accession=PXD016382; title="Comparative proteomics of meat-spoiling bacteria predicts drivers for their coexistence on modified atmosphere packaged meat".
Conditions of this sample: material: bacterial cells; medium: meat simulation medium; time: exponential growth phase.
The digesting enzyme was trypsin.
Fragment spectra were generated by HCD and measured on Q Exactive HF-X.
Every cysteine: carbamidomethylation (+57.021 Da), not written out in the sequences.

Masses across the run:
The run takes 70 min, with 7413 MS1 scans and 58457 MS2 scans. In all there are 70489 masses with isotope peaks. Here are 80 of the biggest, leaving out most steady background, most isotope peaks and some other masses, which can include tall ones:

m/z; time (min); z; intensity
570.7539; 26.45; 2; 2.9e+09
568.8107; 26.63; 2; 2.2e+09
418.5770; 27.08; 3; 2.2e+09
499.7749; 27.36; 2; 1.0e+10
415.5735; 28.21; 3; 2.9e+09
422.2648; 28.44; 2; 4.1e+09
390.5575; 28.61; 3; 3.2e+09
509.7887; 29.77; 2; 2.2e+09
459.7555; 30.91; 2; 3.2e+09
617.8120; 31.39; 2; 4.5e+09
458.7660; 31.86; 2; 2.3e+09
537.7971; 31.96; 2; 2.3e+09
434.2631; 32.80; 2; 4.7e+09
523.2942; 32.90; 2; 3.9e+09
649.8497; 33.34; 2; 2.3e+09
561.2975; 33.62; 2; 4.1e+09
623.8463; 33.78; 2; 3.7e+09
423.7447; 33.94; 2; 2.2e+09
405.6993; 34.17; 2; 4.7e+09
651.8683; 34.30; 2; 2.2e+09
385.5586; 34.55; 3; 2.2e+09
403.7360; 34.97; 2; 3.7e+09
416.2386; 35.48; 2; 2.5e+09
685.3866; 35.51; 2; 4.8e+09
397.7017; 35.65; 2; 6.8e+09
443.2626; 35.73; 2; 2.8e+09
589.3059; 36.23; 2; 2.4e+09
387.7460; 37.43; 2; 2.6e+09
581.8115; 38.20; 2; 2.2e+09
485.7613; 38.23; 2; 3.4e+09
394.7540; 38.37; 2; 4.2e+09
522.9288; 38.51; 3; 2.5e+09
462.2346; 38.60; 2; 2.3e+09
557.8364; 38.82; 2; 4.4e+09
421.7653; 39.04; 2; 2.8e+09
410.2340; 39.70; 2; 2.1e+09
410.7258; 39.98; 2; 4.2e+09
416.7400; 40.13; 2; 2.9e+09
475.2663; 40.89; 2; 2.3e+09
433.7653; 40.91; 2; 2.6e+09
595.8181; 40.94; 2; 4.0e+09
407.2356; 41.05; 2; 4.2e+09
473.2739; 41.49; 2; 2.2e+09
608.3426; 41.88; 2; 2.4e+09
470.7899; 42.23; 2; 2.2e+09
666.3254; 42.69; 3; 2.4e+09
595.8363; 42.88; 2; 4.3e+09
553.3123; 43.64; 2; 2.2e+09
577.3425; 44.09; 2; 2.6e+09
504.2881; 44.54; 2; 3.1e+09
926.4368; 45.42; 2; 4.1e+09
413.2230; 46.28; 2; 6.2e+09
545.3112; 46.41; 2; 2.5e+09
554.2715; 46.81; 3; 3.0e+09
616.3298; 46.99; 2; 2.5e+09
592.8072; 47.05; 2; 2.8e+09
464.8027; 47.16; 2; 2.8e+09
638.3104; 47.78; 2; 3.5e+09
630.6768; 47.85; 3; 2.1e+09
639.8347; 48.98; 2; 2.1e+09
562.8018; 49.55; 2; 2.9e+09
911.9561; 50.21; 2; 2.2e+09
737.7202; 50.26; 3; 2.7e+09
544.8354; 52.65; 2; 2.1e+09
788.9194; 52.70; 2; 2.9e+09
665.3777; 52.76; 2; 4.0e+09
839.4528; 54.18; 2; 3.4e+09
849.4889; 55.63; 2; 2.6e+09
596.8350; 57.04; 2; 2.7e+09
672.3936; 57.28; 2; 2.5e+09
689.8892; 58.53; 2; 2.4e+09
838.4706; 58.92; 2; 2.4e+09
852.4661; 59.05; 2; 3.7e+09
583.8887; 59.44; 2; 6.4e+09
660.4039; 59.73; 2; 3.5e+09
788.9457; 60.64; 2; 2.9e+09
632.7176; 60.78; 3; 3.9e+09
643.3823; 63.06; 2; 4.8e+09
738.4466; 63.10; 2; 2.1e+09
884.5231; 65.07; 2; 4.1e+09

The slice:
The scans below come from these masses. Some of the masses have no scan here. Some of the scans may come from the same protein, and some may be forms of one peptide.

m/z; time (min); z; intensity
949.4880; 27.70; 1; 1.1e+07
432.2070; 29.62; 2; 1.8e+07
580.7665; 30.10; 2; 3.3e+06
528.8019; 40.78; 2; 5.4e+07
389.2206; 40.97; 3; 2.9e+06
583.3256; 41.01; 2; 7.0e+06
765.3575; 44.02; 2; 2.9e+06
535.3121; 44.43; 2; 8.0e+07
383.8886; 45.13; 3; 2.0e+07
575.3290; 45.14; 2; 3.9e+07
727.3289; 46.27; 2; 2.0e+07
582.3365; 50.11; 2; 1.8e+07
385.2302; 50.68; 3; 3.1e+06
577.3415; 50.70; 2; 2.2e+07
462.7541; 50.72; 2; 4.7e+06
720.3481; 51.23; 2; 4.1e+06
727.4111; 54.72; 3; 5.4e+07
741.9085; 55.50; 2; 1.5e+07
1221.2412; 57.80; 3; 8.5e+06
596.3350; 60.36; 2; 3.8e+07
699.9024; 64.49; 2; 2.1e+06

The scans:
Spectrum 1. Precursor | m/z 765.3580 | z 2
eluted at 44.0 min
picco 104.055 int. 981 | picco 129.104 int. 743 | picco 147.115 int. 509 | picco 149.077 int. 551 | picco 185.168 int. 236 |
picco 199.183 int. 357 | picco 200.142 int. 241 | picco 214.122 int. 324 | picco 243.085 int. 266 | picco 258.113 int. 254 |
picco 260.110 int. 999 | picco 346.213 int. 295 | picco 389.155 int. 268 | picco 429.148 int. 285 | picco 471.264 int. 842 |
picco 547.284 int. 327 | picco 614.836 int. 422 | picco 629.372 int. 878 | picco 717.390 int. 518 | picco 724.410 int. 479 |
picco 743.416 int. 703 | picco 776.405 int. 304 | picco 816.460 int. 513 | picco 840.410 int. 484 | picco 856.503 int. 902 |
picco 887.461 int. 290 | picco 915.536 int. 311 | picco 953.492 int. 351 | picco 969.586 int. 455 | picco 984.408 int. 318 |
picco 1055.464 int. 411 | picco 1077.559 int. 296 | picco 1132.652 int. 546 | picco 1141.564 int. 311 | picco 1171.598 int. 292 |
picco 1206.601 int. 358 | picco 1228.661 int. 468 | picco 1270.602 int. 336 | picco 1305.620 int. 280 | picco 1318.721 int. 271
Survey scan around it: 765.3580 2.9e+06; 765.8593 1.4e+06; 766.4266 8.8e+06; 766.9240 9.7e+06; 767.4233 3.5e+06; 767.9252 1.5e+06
Call: MQEGMLSLM[+15.9949]QM[+15.9949]AK (confidence 90%)
Peak identities: 104.055 = Imm-M, 129.104 = y1-18, 147.115 = y1, 200.142 = y2-18, 243.085 = b2-17, 260.110 = b2, 389.155 = b3, 429.148 = b4-17, 776.405 = y7-64, 840.410 = y7, 953.492 = y8, 1077.559 = y10-64, 1141.564 = y10, 1206.601 = y11-64, 1270.602 = y11
Probably co-isolated: VSNPSEVVAVGDEVK (2+, m/z 764.91): 547.284 = y5, 717.390 = y7, 816.460 = y8, 1228.661 = y12

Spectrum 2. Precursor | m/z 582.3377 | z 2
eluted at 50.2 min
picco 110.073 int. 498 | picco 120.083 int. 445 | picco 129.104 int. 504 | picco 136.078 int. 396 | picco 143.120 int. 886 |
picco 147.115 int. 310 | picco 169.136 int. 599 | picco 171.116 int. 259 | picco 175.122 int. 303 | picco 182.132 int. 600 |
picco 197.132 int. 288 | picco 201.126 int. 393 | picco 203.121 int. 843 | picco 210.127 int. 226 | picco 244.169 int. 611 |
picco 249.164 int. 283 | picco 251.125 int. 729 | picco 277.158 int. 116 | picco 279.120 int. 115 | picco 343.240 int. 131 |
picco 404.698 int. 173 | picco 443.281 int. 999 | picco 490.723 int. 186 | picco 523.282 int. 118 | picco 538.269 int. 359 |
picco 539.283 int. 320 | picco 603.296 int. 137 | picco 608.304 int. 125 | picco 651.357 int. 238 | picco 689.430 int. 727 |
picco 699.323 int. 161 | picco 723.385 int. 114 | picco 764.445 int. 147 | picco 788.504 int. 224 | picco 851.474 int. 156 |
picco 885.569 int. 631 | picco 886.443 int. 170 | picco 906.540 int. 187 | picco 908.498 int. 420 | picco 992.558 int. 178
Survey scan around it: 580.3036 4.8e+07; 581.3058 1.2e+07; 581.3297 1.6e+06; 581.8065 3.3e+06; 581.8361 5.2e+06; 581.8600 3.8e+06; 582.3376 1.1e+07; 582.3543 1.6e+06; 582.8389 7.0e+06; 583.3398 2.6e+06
Call: FMPVGTLATVK (confidence 30%)
Peak identities: 120.083 = Imm-F, 147.115 = y1, 251.125 = a2, 279.120 = b2, 443.281 = y9(2+), 689.430 = y7

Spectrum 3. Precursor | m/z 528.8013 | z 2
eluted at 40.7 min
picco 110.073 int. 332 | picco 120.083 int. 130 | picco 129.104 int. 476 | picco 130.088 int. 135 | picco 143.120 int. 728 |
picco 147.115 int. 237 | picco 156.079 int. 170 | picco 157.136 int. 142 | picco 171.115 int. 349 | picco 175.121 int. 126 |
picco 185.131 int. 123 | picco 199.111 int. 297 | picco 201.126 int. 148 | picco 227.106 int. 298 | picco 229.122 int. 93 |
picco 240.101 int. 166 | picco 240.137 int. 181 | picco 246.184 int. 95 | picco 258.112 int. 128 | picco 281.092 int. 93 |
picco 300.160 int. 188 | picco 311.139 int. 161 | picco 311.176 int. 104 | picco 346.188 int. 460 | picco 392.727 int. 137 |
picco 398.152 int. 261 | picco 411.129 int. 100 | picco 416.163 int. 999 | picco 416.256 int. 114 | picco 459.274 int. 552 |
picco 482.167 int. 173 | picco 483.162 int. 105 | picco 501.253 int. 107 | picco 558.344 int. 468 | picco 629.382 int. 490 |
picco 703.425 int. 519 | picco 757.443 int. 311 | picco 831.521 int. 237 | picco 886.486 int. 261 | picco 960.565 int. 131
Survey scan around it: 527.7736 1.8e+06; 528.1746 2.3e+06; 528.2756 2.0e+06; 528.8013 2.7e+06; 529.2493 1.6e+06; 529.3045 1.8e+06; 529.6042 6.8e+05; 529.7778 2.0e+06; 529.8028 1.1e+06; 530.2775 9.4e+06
Call: GIEQAVIGNR (confidence 99%)
Peak identities: 143.120 = a2, 171.115 = b2, 175.121 = y1, 300.160 = b3, 346.188 = y3, 459.274 = y4, 558.344 = y5, 629.382 = y6, 757.443 = y7, 886.486 = y8

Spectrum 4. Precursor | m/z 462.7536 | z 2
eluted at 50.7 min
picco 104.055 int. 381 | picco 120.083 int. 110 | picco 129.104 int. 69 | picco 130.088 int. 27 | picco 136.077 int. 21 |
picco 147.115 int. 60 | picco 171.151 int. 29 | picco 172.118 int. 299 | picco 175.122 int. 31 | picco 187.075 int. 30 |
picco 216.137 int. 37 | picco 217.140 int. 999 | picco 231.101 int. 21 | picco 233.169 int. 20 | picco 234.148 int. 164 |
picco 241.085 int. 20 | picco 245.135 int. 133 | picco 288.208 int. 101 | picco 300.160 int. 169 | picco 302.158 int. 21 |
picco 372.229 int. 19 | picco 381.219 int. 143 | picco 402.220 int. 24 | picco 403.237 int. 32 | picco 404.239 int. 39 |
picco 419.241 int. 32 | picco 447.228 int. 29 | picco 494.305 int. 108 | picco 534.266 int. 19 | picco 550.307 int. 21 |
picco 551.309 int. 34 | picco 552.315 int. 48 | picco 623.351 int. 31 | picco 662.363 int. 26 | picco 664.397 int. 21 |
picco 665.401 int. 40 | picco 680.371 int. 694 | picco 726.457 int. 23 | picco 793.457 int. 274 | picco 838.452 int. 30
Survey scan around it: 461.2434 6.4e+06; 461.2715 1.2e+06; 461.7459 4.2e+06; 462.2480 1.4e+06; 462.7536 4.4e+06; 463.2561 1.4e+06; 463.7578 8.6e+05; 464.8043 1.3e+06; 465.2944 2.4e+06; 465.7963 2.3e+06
Call: MLGELFSK (confidence 99%)
Peak identities: 104.055 = Imm-M, 120.083 = Imm-F, 129.104 = y1-18, 130.088 = y1-17, 147.115 = y1, 187.075 = internal GE, 216.137 = y2-18, 217.140 = a2, 234.148 = y2, 245.135 = b2, 300.160 = internal LGE, 302.158 = b3, 381.219 = y3, 447.228 = internal GELF, 494.305 = y4, 623.351 = y5, 662.363 = y6-18, 680.371 = y6, 793.457 = y7

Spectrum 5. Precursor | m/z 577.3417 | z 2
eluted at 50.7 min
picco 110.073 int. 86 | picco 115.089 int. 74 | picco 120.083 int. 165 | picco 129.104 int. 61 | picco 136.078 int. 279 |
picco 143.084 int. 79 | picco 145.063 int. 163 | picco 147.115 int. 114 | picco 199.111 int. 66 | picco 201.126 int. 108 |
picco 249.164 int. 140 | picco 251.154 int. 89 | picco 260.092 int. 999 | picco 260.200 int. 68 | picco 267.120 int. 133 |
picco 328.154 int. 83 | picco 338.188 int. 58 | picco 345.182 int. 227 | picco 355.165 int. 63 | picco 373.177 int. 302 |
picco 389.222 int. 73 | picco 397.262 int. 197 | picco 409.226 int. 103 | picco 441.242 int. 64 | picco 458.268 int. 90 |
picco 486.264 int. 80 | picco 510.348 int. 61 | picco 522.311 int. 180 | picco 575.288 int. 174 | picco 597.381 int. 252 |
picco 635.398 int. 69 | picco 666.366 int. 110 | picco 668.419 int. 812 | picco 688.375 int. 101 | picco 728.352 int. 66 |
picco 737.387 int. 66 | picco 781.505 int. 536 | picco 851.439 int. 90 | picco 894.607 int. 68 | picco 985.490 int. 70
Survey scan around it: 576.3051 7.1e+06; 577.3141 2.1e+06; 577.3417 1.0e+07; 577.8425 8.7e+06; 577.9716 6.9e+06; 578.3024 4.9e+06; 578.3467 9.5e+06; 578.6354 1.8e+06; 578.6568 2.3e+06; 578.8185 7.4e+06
Call: SGDLLASIHLK (confidence 99%)
Peak identities: 110.073 = Imm-H, 129.104 = y1-18, 145.063 = b2, 147.115 = y1, 201.126 = internal SI, 251.154 = internal IH, 260.092 = b3, 260.200 = y2, 338.188 = internal SIH, 345.182 = a4, 355.165 = b4-18, 373.177 = b4, 397.262 = y3, 409.226 = internal ASIH, 458.268 = a5, 486.264 = b5, 510.348 = y4, 597.381 = y5, 668.419 = y6, 781.505 = y7

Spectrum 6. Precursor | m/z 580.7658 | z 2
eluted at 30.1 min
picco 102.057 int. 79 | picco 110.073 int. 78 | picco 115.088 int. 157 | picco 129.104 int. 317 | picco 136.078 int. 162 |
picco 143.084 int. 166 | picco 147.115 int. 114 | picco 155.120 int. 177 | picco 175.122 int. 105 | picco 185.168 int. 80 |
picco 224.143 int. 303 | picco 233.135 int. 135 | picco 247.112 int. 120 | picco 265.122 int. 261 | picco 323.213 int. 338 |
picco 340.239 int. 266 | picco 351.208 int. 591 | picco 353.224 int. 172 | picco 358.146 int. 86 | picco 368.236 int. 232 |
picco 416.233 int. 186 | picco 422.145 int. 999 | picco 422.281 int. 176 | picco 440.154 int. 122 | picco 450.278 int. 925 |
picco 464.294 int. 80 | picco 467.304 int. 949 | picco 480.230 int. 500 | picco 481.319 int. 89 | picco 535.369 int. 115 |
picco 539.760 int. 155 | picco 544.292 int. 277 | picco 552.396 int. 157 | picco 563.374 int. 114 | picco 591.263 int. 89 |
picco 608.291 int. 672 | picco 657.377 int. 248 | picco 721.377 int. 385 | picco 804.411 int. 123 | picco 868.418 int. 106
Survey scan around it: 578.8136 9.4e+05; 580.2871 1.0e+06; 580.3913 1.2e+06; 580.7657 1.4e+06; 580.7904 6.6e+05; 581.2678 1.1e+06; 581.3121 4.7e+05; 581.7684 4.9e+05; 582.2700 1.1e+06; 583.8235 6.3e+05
Call: EYM[+15.9949]IQSM[+15.9949]AR (confidence 99%)
Peak identities: 102.057 = a1, 136.078 = Imm-Y, 175.122 = y1, 265.122 = a2, 416.233 = y4-64, 422.145 = b3-18, 440.154 = b3, 480.230 = y4, 544.292 = y5-64, 591.263 = y5-17, 608.291 = y5, 657.377 = y6-64, 721.377 = y6, 804.411 = y7-64, 868.418 = y7

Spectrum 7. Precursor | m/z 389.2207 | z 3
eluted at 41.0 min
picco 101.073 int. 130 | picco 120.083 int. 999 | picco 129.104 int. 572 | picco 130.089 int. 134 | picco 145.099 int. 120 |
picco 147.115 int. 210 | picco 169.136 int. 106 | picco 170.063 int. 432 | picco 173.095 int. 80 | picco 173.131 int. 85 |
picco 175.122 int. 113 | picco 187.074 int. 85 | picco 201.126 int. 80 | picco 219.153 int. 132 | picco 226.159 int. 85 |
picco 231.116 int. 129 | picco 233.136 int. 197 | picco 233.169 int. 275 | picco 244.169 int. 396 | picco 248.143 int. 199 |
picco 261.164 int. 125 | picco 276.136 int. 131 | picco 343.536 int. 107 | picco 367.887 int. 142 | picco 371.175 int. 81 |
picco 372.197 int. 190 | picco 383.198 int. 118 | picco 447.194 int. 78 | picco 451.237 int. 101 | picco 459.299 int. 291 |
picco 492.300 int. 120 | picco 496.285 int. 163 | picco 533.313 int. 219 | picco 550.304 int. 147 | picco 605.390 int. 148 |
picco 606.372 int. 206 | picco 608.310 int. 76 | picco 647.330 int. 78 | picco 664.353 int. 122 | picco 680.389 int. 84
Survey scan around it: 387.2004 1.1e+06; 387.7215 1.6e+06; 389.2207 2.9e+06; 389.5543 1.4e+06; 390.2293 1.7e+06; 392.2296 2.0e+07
Call: M[+15.9949]LGELFSKPK (confidence 99%)
Peak identities: 120.083 = Imm-F, 129.104 = y1-18, 130.089 = y1-17, 147.115 = y1, 226.159 = y2-18, 233.136 = a2, 244.169 = y2, 367.887 = prec-64(3+), 383.198 = b4-64, 447.194 = b4, 459.299 = y4, 496.285 = b5-64, 606.372 = y5

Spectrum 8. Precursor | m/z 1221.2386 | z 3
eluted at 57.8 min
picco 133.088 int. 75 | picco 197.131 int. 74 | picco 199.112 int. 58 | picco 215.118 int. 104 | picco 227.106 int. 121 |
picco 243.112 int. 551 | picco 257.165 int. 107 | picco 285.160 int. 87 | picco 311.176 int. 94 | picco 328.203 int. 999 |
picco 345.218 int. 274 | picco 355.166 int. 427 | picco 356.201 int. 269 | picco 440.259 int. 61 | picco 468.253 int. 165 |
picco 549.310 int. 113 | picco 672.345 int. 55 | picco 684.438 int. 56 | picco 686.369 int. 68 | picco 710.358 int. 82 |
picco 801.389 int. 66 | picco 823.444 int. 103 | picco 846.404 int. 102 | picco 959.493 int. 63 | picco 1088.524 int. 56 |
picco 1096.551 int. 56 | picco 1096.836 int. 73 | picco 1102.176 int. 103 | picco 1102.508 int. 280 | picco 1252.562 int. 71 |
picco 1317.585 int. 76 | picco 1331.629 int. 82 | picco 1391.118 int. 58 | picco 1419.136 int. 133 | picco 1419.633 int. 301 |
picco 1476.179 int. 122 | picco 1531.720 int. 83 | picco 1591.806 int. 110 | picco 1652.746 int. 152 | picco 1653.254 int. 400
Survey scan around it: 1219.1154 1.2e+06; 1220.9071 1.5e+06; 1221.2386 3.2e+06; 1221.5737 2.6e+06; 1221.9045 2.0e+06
Call: AGGGIPEQIGFEGYEYATCQSLNEEICHGFPTK via the M+2 peak (confidence 65%); AGGGIPEQIGFEGYEYATCQ[+0.9840]SLNEEICHGFPTK via the M+1 peak (confidence 20%)
The 1 Da shift has two readings: isotope or deamidation.
Peak identities (top candidate): 215.118 = a4, 243.112 = b4, 285.160 = internal GGGI, 328.203 = a5, 345.218 = y3, 355.166 = internal PEQ, 356.201 = b5, 468.253 = internal IPEQ, 549.310 = y5, 672.345 = internal PEQIGF, 686.369 = y6, 710.358 = b8, 823.444 = b9, 846.404 = y7, 959.493 = y8, 1088.524 = y9, 1252.562 = y21(2+), 1331.629 = y11, 1419.136 = y24(2+), 1419.633 = y24(2+)+i, 1531.720 = y13, 1652.746 = y28(2+), 1653.254 = y28(2+)+i

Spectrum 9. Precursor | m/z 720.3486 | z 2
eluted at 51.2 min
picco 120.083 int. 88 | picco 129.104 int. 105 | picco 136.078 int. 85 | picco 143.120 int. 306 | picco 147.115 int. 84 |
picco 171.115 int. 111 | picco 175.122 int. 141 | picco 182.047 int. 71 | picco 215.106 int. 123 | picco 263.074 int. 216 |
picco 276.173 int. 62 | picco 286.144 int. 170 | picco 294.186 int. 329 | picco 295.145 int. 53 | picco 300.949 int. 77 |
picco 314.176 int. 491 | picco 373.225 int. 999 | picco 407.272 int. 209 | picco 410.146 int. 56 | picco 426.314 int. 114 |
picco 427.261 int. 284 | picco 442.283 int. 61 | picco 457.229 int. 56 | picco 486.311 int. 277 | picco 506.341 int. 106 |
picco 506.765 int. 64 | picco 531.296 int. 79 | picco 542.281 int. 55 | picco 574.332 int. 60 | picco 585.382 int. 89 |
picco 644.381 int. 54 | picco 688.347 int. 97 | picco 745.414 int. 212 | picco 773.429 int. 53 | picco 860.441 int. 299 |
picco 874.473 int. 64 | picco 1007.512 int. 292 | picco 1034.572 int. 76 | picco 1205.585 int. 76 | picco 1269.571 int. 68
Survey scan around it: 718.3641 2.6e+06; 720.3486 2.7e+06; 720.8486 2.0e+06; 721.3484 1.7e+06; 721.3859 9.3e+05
Call: GIDM[+15.9949]FDCVLPTR (confidence 99%)
Peak identities: 120.083 = Imm-F, 143.120 = a2, 171.115 = b2, 175.122 = y1, 263.074 = internal DM[+15.9949], 276.173 = y2, 286.144 = b3, 373.225 = y3, 410.146 = internal DM[+15.9949]F, 486.311 = y4, 585.382 = y5, 688.347 = prec-64(2+), 745.414 = y6, 860.441 = y7, 1007.512 = y8, 1205.585 = y10-64, 1269.571 = y10

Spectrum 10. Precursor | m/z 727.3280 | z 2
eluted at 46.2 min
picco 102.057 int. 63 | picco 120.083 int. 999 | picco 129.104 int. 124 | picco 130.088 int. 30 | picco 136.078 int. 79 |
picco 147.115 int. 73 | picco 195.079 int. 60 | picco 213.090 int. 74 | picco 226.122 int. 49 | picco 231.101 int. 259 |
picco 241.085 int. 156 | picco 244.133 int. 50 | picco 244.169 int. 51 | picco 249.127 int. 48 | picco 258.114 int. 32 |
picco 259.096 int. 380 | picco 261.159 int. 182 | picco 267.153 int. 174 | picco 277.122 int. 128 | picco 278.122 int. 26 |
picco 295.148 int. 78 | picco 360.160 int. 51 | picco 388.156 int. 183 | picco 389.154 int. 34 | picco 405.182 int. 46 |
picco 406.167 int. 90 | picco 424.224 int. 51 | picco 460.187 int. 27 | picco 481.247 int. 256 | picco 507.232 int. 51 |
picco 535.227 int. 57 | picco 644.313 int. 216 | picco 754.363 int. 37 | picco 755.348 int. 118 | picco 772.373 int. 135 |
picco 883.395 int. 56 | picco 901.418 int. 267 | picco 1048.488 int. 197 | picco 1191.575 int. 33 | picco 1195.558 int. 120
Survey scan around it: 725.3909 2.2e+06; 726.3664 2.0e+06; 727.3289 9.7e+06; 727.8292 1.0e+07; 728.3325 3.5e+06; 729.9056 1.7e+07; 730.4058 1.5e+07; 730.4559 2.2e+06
Call: EEFFEQYGYNK (confidence 99%)
Peak identities: 102.057 = a1, 120.083 = Imm-F, 129.104 = y1-18, 130.088 = y1-17, 136.078 = Imm-Y, 147.115 = y1, 231.101 = a2, 241.085 = b2-18, 244.133 = y2-17, 249.127 = internal EF-28, 258.114 = internal EQ, 259.096 = b2, 261.159 = y2, 267.153 = internal FF-28, 277.122 = internal EF, 295.148 = internal FF, 388.156 = b3-18, 405.182 = internal FEQ, 406.167 = b3, 424.224 = y3, 481.247 = y4, 535.227 = b4-18, 644.313 = y5, 755.348 = y6-17, 772.373 = y6, 901.418 = y7, 1048.488 = y8, 1195.558 = y9

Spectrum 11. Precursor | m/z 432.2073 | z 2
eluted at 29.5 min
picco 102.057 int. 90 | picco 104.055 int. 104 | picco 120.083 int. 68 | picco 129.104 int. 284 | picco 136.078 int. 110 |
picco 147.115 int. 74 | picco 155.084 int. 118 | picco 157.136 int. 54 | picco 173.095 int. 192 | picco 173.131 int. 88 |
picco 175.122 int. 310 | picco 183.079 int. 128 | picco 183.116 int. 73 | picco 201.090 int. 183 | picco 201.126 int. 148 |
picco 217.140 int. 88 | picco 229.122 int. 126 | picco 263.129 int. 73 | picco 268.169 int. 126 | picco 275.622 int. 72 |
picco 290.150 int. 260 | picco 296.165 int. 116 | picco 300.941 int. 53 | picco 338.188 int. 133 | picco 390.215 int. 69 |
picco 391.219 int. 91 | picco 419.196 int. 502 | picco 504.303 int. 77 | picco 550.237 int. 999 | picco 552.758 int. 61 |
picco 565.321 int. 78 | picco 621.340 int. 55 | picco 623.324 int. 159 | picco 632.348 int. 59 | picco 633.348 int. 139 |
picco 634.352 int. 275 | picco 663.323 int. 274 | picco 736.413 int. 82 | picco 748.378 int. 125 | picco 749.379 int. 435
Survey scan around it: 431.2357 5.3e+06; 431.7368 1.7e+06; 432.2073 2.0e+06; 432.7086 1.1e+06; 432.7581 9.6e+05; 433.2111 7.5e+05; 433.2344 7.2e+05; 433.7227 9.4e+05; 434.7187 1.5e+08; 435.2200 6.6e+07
Call: EAIMEDR (confidence 99%)
Peak identities: 102.057 = a1, 104.055 = Imm-M, 173.095 = a2, 175.122 = y1, 183.079 = b2-18, 201.090 = b2, 275.622 = y4(2+), 290.150 = y2, 296.165 = b3-18, 419.196 = y3, 550.237 = y4, 663.323 = y5

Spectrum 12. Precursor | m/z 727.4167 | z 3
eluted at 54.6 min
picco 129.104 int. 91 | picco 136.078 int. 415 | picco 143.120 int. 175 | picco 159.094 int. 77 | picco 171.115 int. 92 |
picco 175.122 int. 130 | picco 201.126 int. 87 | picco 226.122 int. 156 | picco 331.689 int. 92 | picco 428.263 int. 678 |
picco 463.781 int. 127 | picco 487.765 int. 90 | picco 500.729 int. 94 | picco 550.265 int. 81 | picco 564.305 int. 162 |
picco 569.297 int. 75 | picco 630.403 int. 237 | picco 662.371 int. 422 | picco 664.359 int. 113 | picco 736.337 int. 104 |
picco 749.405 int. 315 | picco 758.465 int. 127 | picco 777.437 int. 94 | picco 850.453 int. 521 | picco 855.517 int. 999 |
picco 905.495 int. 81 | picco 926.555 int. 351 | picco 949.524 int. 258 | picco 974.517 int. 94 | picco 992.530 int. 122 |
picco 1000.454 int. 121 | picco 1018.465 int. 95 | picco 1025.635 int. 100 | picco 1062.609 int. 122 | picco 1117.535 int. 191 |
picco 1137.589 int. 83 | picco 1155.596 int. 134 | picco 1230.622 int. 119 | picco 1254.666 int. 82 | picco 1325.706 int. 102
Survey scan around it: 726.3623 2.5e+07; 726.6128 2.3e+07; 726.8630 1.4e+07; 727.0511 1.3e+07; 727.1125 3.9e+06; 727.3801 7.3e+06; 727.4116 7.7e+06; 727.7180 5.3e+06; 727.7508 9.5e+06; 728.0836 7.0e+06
Call: IGDIGHAIQSYVAPQGLSVVR (confidence 90%)
Peak identities: 136.078 = Imm-Y, 143.120 = a2, 171.115 = b2, 175.122 = y1, 201.126 = internal LS, 226.122 = internal PQ, 428.263 = y8(2+), 463.781 = y9(2+), 487.765 = b10-18(2+), 569.297 = b11-18(2+), 630.403 = y6, 758.465 = y7, 777.437 = b8, 855.517 = y8, 905.495 = b9, 926.555 = y9, 974.517 = b10-18, 992.530 = b10, 1025.635 = y10, 1137.589 = b11-18, 1155.596 = b11, 1254.666 = b12, 1325.706 = b13

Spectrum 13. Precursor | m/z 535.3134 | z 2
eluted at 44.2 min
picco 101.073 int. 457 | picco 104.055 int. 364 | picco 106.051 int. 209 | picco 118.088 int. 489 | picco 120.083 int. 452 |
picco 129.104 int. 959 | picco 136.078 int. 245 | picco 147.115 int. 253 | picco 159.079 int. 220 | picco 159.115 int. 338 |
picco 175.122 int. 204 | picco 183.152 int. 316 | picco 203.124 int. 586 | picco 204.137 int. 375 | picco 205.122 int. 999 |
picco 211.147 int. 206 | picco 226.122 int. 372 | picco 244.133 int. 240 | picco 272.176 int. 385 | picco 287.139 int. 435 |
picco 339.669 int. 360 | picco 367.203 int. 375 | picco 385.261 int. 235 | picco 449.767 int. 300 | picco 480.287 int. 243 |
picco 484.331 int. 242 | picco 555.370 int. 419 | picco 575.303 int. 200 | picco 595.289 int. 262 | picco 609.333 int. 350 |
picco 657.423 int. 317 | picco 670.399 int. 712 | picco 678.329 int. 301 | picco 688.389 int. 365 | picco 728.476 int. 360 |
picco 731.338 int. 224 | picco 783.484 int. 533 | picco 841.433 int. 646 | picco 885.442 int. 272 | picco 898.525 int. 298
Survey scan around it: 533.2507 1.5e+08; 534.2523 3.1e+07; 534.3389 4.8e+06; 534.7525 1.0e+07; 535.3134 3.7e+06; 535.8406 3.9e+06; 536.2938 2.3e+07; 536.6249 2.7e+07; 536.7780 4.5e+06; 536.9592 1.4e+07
Call: TGQLDAVIPR (confidence 99%)
Peak identities: 101.073 = Imm-Q, 159.079 = b2, 175.122 = y1, 272.176 = y2, 287.139 = b3, 385.261 = y3, 484.331 = y4, 555.370 = y5, 670.399 = y6, 783.484 = y7

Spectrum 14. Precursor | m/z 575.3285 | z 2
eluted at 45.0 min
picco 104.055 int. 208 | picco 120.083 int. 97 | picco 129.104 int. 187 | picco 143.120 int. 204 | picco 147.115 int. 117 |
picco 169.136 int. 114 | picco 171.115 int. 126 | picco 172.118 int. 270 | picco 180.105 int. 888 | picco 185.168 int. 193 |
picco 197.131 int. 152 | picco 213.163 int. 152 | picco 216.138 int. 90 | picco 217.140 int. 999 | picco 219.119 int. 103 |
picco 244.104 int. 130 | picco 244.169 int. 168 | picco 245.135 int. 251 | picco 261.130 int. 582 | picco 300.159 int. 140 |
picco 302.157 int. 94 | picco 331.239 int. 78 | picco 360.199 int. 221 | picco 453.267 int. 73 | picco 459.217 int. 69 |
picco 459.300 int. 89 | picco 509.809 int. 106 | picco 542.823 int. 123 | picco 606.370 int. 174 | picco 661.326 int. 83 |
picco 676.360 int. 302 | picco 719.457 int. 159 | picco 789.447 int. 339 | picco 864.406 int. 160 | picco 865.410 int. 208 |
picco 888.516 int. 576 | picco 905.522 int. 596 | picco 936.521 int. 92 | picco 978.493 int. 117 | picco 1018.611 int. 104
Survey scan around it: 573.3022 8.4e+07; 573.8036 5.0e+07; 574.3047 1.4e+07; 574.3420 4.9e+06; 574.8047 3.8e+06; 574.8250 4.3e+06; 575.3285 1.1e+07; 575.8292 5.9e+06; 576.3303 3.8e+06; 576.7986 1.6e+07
Relative to scan 7, the neutral mass is about 16.00 Da lighter. The peaks in common include scan 7's y1, y2, y4 and y5.
Call: MLGELFSKPK (confidence 99%)
Peak identities: 104.055 = Imm-M, 120.083 = Imm-F, 129.104 = y1-18, 147.115 = y1, 217.140 = a2, 244.169 = y2, 245.135 = b2, 300.159 = internal LGE, 302.157 = b3, 453.267 = y8(2+), 459.300 = y4, 509.809 = y9(2+), 606.370 = y5, 719.457 = y6, 905.522 = y8, 1018.611 = y9

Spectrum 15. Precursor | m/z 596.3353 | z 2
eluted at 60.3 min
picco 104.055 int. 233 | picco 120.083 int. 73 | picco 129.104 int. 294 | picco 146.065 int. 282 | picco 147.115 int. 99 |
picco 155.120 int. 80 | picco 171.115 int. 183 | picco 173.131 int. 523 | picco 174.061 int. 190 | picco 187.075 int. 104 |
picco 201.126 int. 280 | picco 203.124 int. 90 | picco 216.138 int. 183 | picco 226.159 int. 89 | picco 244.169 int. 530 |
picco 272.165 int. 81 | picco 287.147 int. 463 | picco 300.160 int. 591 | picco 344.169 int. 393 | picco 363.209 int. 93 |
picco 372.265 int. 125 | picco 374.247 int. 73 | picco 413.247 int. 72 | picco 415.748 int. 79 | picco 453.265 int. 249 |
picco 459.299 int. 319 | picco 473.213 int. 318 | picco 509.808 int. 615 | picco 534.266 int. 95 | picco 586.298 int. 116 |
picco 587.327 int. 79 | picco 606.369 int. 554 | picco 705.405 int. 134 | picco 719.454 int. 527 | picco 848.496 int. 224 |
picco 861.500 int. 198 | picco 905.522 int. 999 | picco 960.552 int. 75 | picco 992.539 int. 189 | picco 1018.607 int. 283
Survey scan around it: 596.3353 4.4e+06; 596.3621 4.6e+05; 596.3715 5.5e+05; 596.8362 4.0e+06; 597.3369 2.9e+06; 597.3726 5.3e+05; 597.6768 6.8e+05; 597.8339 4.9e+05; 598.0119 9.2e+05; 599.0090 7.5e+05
Compared with scan 14, the neutral mass is about 42.01 Da heavier. Recurring here: that scan's y2, y4, y5, y6, y8, y8(2+), y9 and y9(2+). Shifted by that mass: scan 14's b2 to 287.147, b3 to 344.169.
Call: [+42.0106]-MLGELFSKPK (confidence 99%)
Peak identities: 104.055 = Imm-M, 120.083 = Imm-F, 129.104 = y1-18, 146.065 = a1, 147.115 = y1, 171.115 = internal LG, 174.061 = b1, 187.075 = internal GE, 216.138 = internal SK, 226.159 = y2-18, 244.169 = y2, 287.147 = b2, 300.160 = internal LGE, 344.169 = b3, 363.209 = internal FSK, 372.265 = y3, 413.247 = internal LGEL, 415.748 = y7-18(2+), 453.265 = y8(2+), 459.299 = y4, 473.213 = b4, 509.808 = y9(2+), 586.298 = b5, 587.327 = prec-18(2+), 606.369 = y5, 719.454 = y6, 848.496 = y7, 905.522 = y8, 1018.607 = y9
Probably co-isolated: SIMGVMSLGIGK (2+, m/z 596.83): 201.126 = b2, 374.247 = y4, 705.405 = y7, 861.500 = y9, 992.539 = y10

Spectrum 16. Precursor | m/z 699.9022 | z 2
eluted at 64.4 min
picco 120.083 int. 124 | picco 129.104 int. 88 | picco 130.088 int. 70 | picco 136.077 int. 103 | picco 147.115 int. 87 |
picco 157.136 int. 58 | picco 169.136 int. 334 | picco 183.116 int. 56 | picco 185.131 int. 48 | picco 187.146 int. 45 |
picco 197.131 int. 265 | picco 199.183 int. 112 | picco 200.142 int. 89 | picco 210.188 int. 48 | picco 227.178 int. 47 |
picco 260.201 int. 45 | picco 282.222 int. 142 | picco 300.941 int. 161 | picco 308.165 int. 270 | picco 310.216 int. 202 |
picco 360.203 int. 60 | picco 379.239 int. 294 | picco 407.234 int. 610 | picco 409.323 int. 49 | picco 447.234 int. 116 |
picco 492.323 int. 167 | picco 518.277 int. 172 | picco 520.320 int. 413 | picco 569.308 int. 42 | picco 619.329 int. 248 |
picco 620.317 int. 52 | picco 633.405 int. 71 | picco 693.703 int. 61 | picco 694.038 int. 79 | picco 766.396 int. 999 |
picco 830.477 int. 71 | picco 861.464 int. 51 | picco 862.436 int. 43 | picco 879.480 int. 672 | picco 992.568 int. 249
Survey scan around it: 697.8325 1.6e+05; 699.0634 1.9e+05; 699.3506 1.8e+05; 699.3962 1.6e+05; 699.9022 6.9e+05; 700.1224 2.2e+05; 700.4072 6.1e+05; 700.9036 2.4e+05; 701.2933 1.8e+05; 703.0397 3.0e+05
Call: [-17.0265]-QVPVIIFTASGGAR (confidence 99%)
Peak identities: 120.083 = Imm-F, 169.136 = internal VP-28, 183.116 = a2, 197.131 = internal VP, 199.183 = internal II-28, 227.178 = internal II, 308.165 = b3, 310.216 = internal PVI, 360.203 = y4, 379.239 = a4, 407.234 = b4, 447.234 = y5, 492.323 = a5, 518.277 = y6, 520.320 = b5, 619.329 = y7, 633.405 = b6, 766.396 = y8, 861.464 = y9-18, 879.480 = y9, 992.568 = y10

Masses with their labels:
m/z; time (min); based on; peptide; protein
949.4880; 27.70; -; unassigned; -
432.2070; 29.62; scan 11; EAIMEDR; tgt
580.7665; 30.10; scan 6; EYM[+15.9949]IQSM[+15.9949]AR; tgt
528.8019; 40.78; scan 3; GIEQAVIGNR; map
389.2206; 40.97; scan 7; M[+15.9949]LGELFSKPK; accD
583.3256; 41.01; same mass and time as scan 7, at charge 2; M[+15.9949]LGELFSKPK; accD
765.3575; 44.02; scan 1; MQEGMLSLM[+15.9949]QM[+15.9949]AK; a variant or close relative of accD
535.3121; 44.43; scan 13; TGQLDAVIPR; accD
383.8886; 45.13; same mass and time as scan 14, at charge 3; MLGELFSKPK; accD
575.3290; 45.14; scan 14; MLGELFSKPK; accD
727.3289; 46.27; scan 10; EEFFEQYGYNK; tgt
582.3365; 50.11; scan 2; FMPVGTLATVK (only a guess); tgt, if the peptide is right
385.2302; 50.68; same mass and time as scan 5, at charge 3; SGDLLASIHLK; map
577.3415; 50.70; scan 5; SGDLLASIHLK; map
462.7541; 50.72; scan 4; MLGELFSK; accD
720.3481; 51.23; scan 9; GIDM[+15.9949]FDCVLPTR; tgt
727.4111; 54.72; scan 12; IGDIGHAIQSYVAPQGLSVVR; map
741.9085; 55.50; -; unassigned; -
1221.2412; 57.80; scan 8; AGGGIPEQIGFEGYEYATCQSLNEEICHGFPTK via the M+2 peak (uncertain); map
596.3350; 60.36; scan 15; [+42.0106]-MLGELFSKPK; accD
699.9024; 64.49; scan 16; [-17.0265]-QVPVIIFTASGGAR; a variant or close relative of accD

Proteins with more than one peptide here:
- Scans 1, 4, 7, 13, 14, 15 and 16: 5 peptides of Acetyl-coenzyme A carboxylase carboxyl transferase subunit beta (accD, A0A2X0QC85) or of its close relatives.
- Scans 3, 5, 8 and 12: 4 peptides of Methionine aminopeptidase (map, A0A1D2LYX7). These scans cover residues 16-26, 50-82 and 133-163 of its 254 residues.
- Scans 6, 9, 10 and 11: 4 peptides of Queuine tRNA-ribosyltransferase (tgt, A0A1D2LQ71). These scans cover residues 159-167, 264-275, 352-358 and 364-374 of its 380 residues. Scan 2 may belong here too.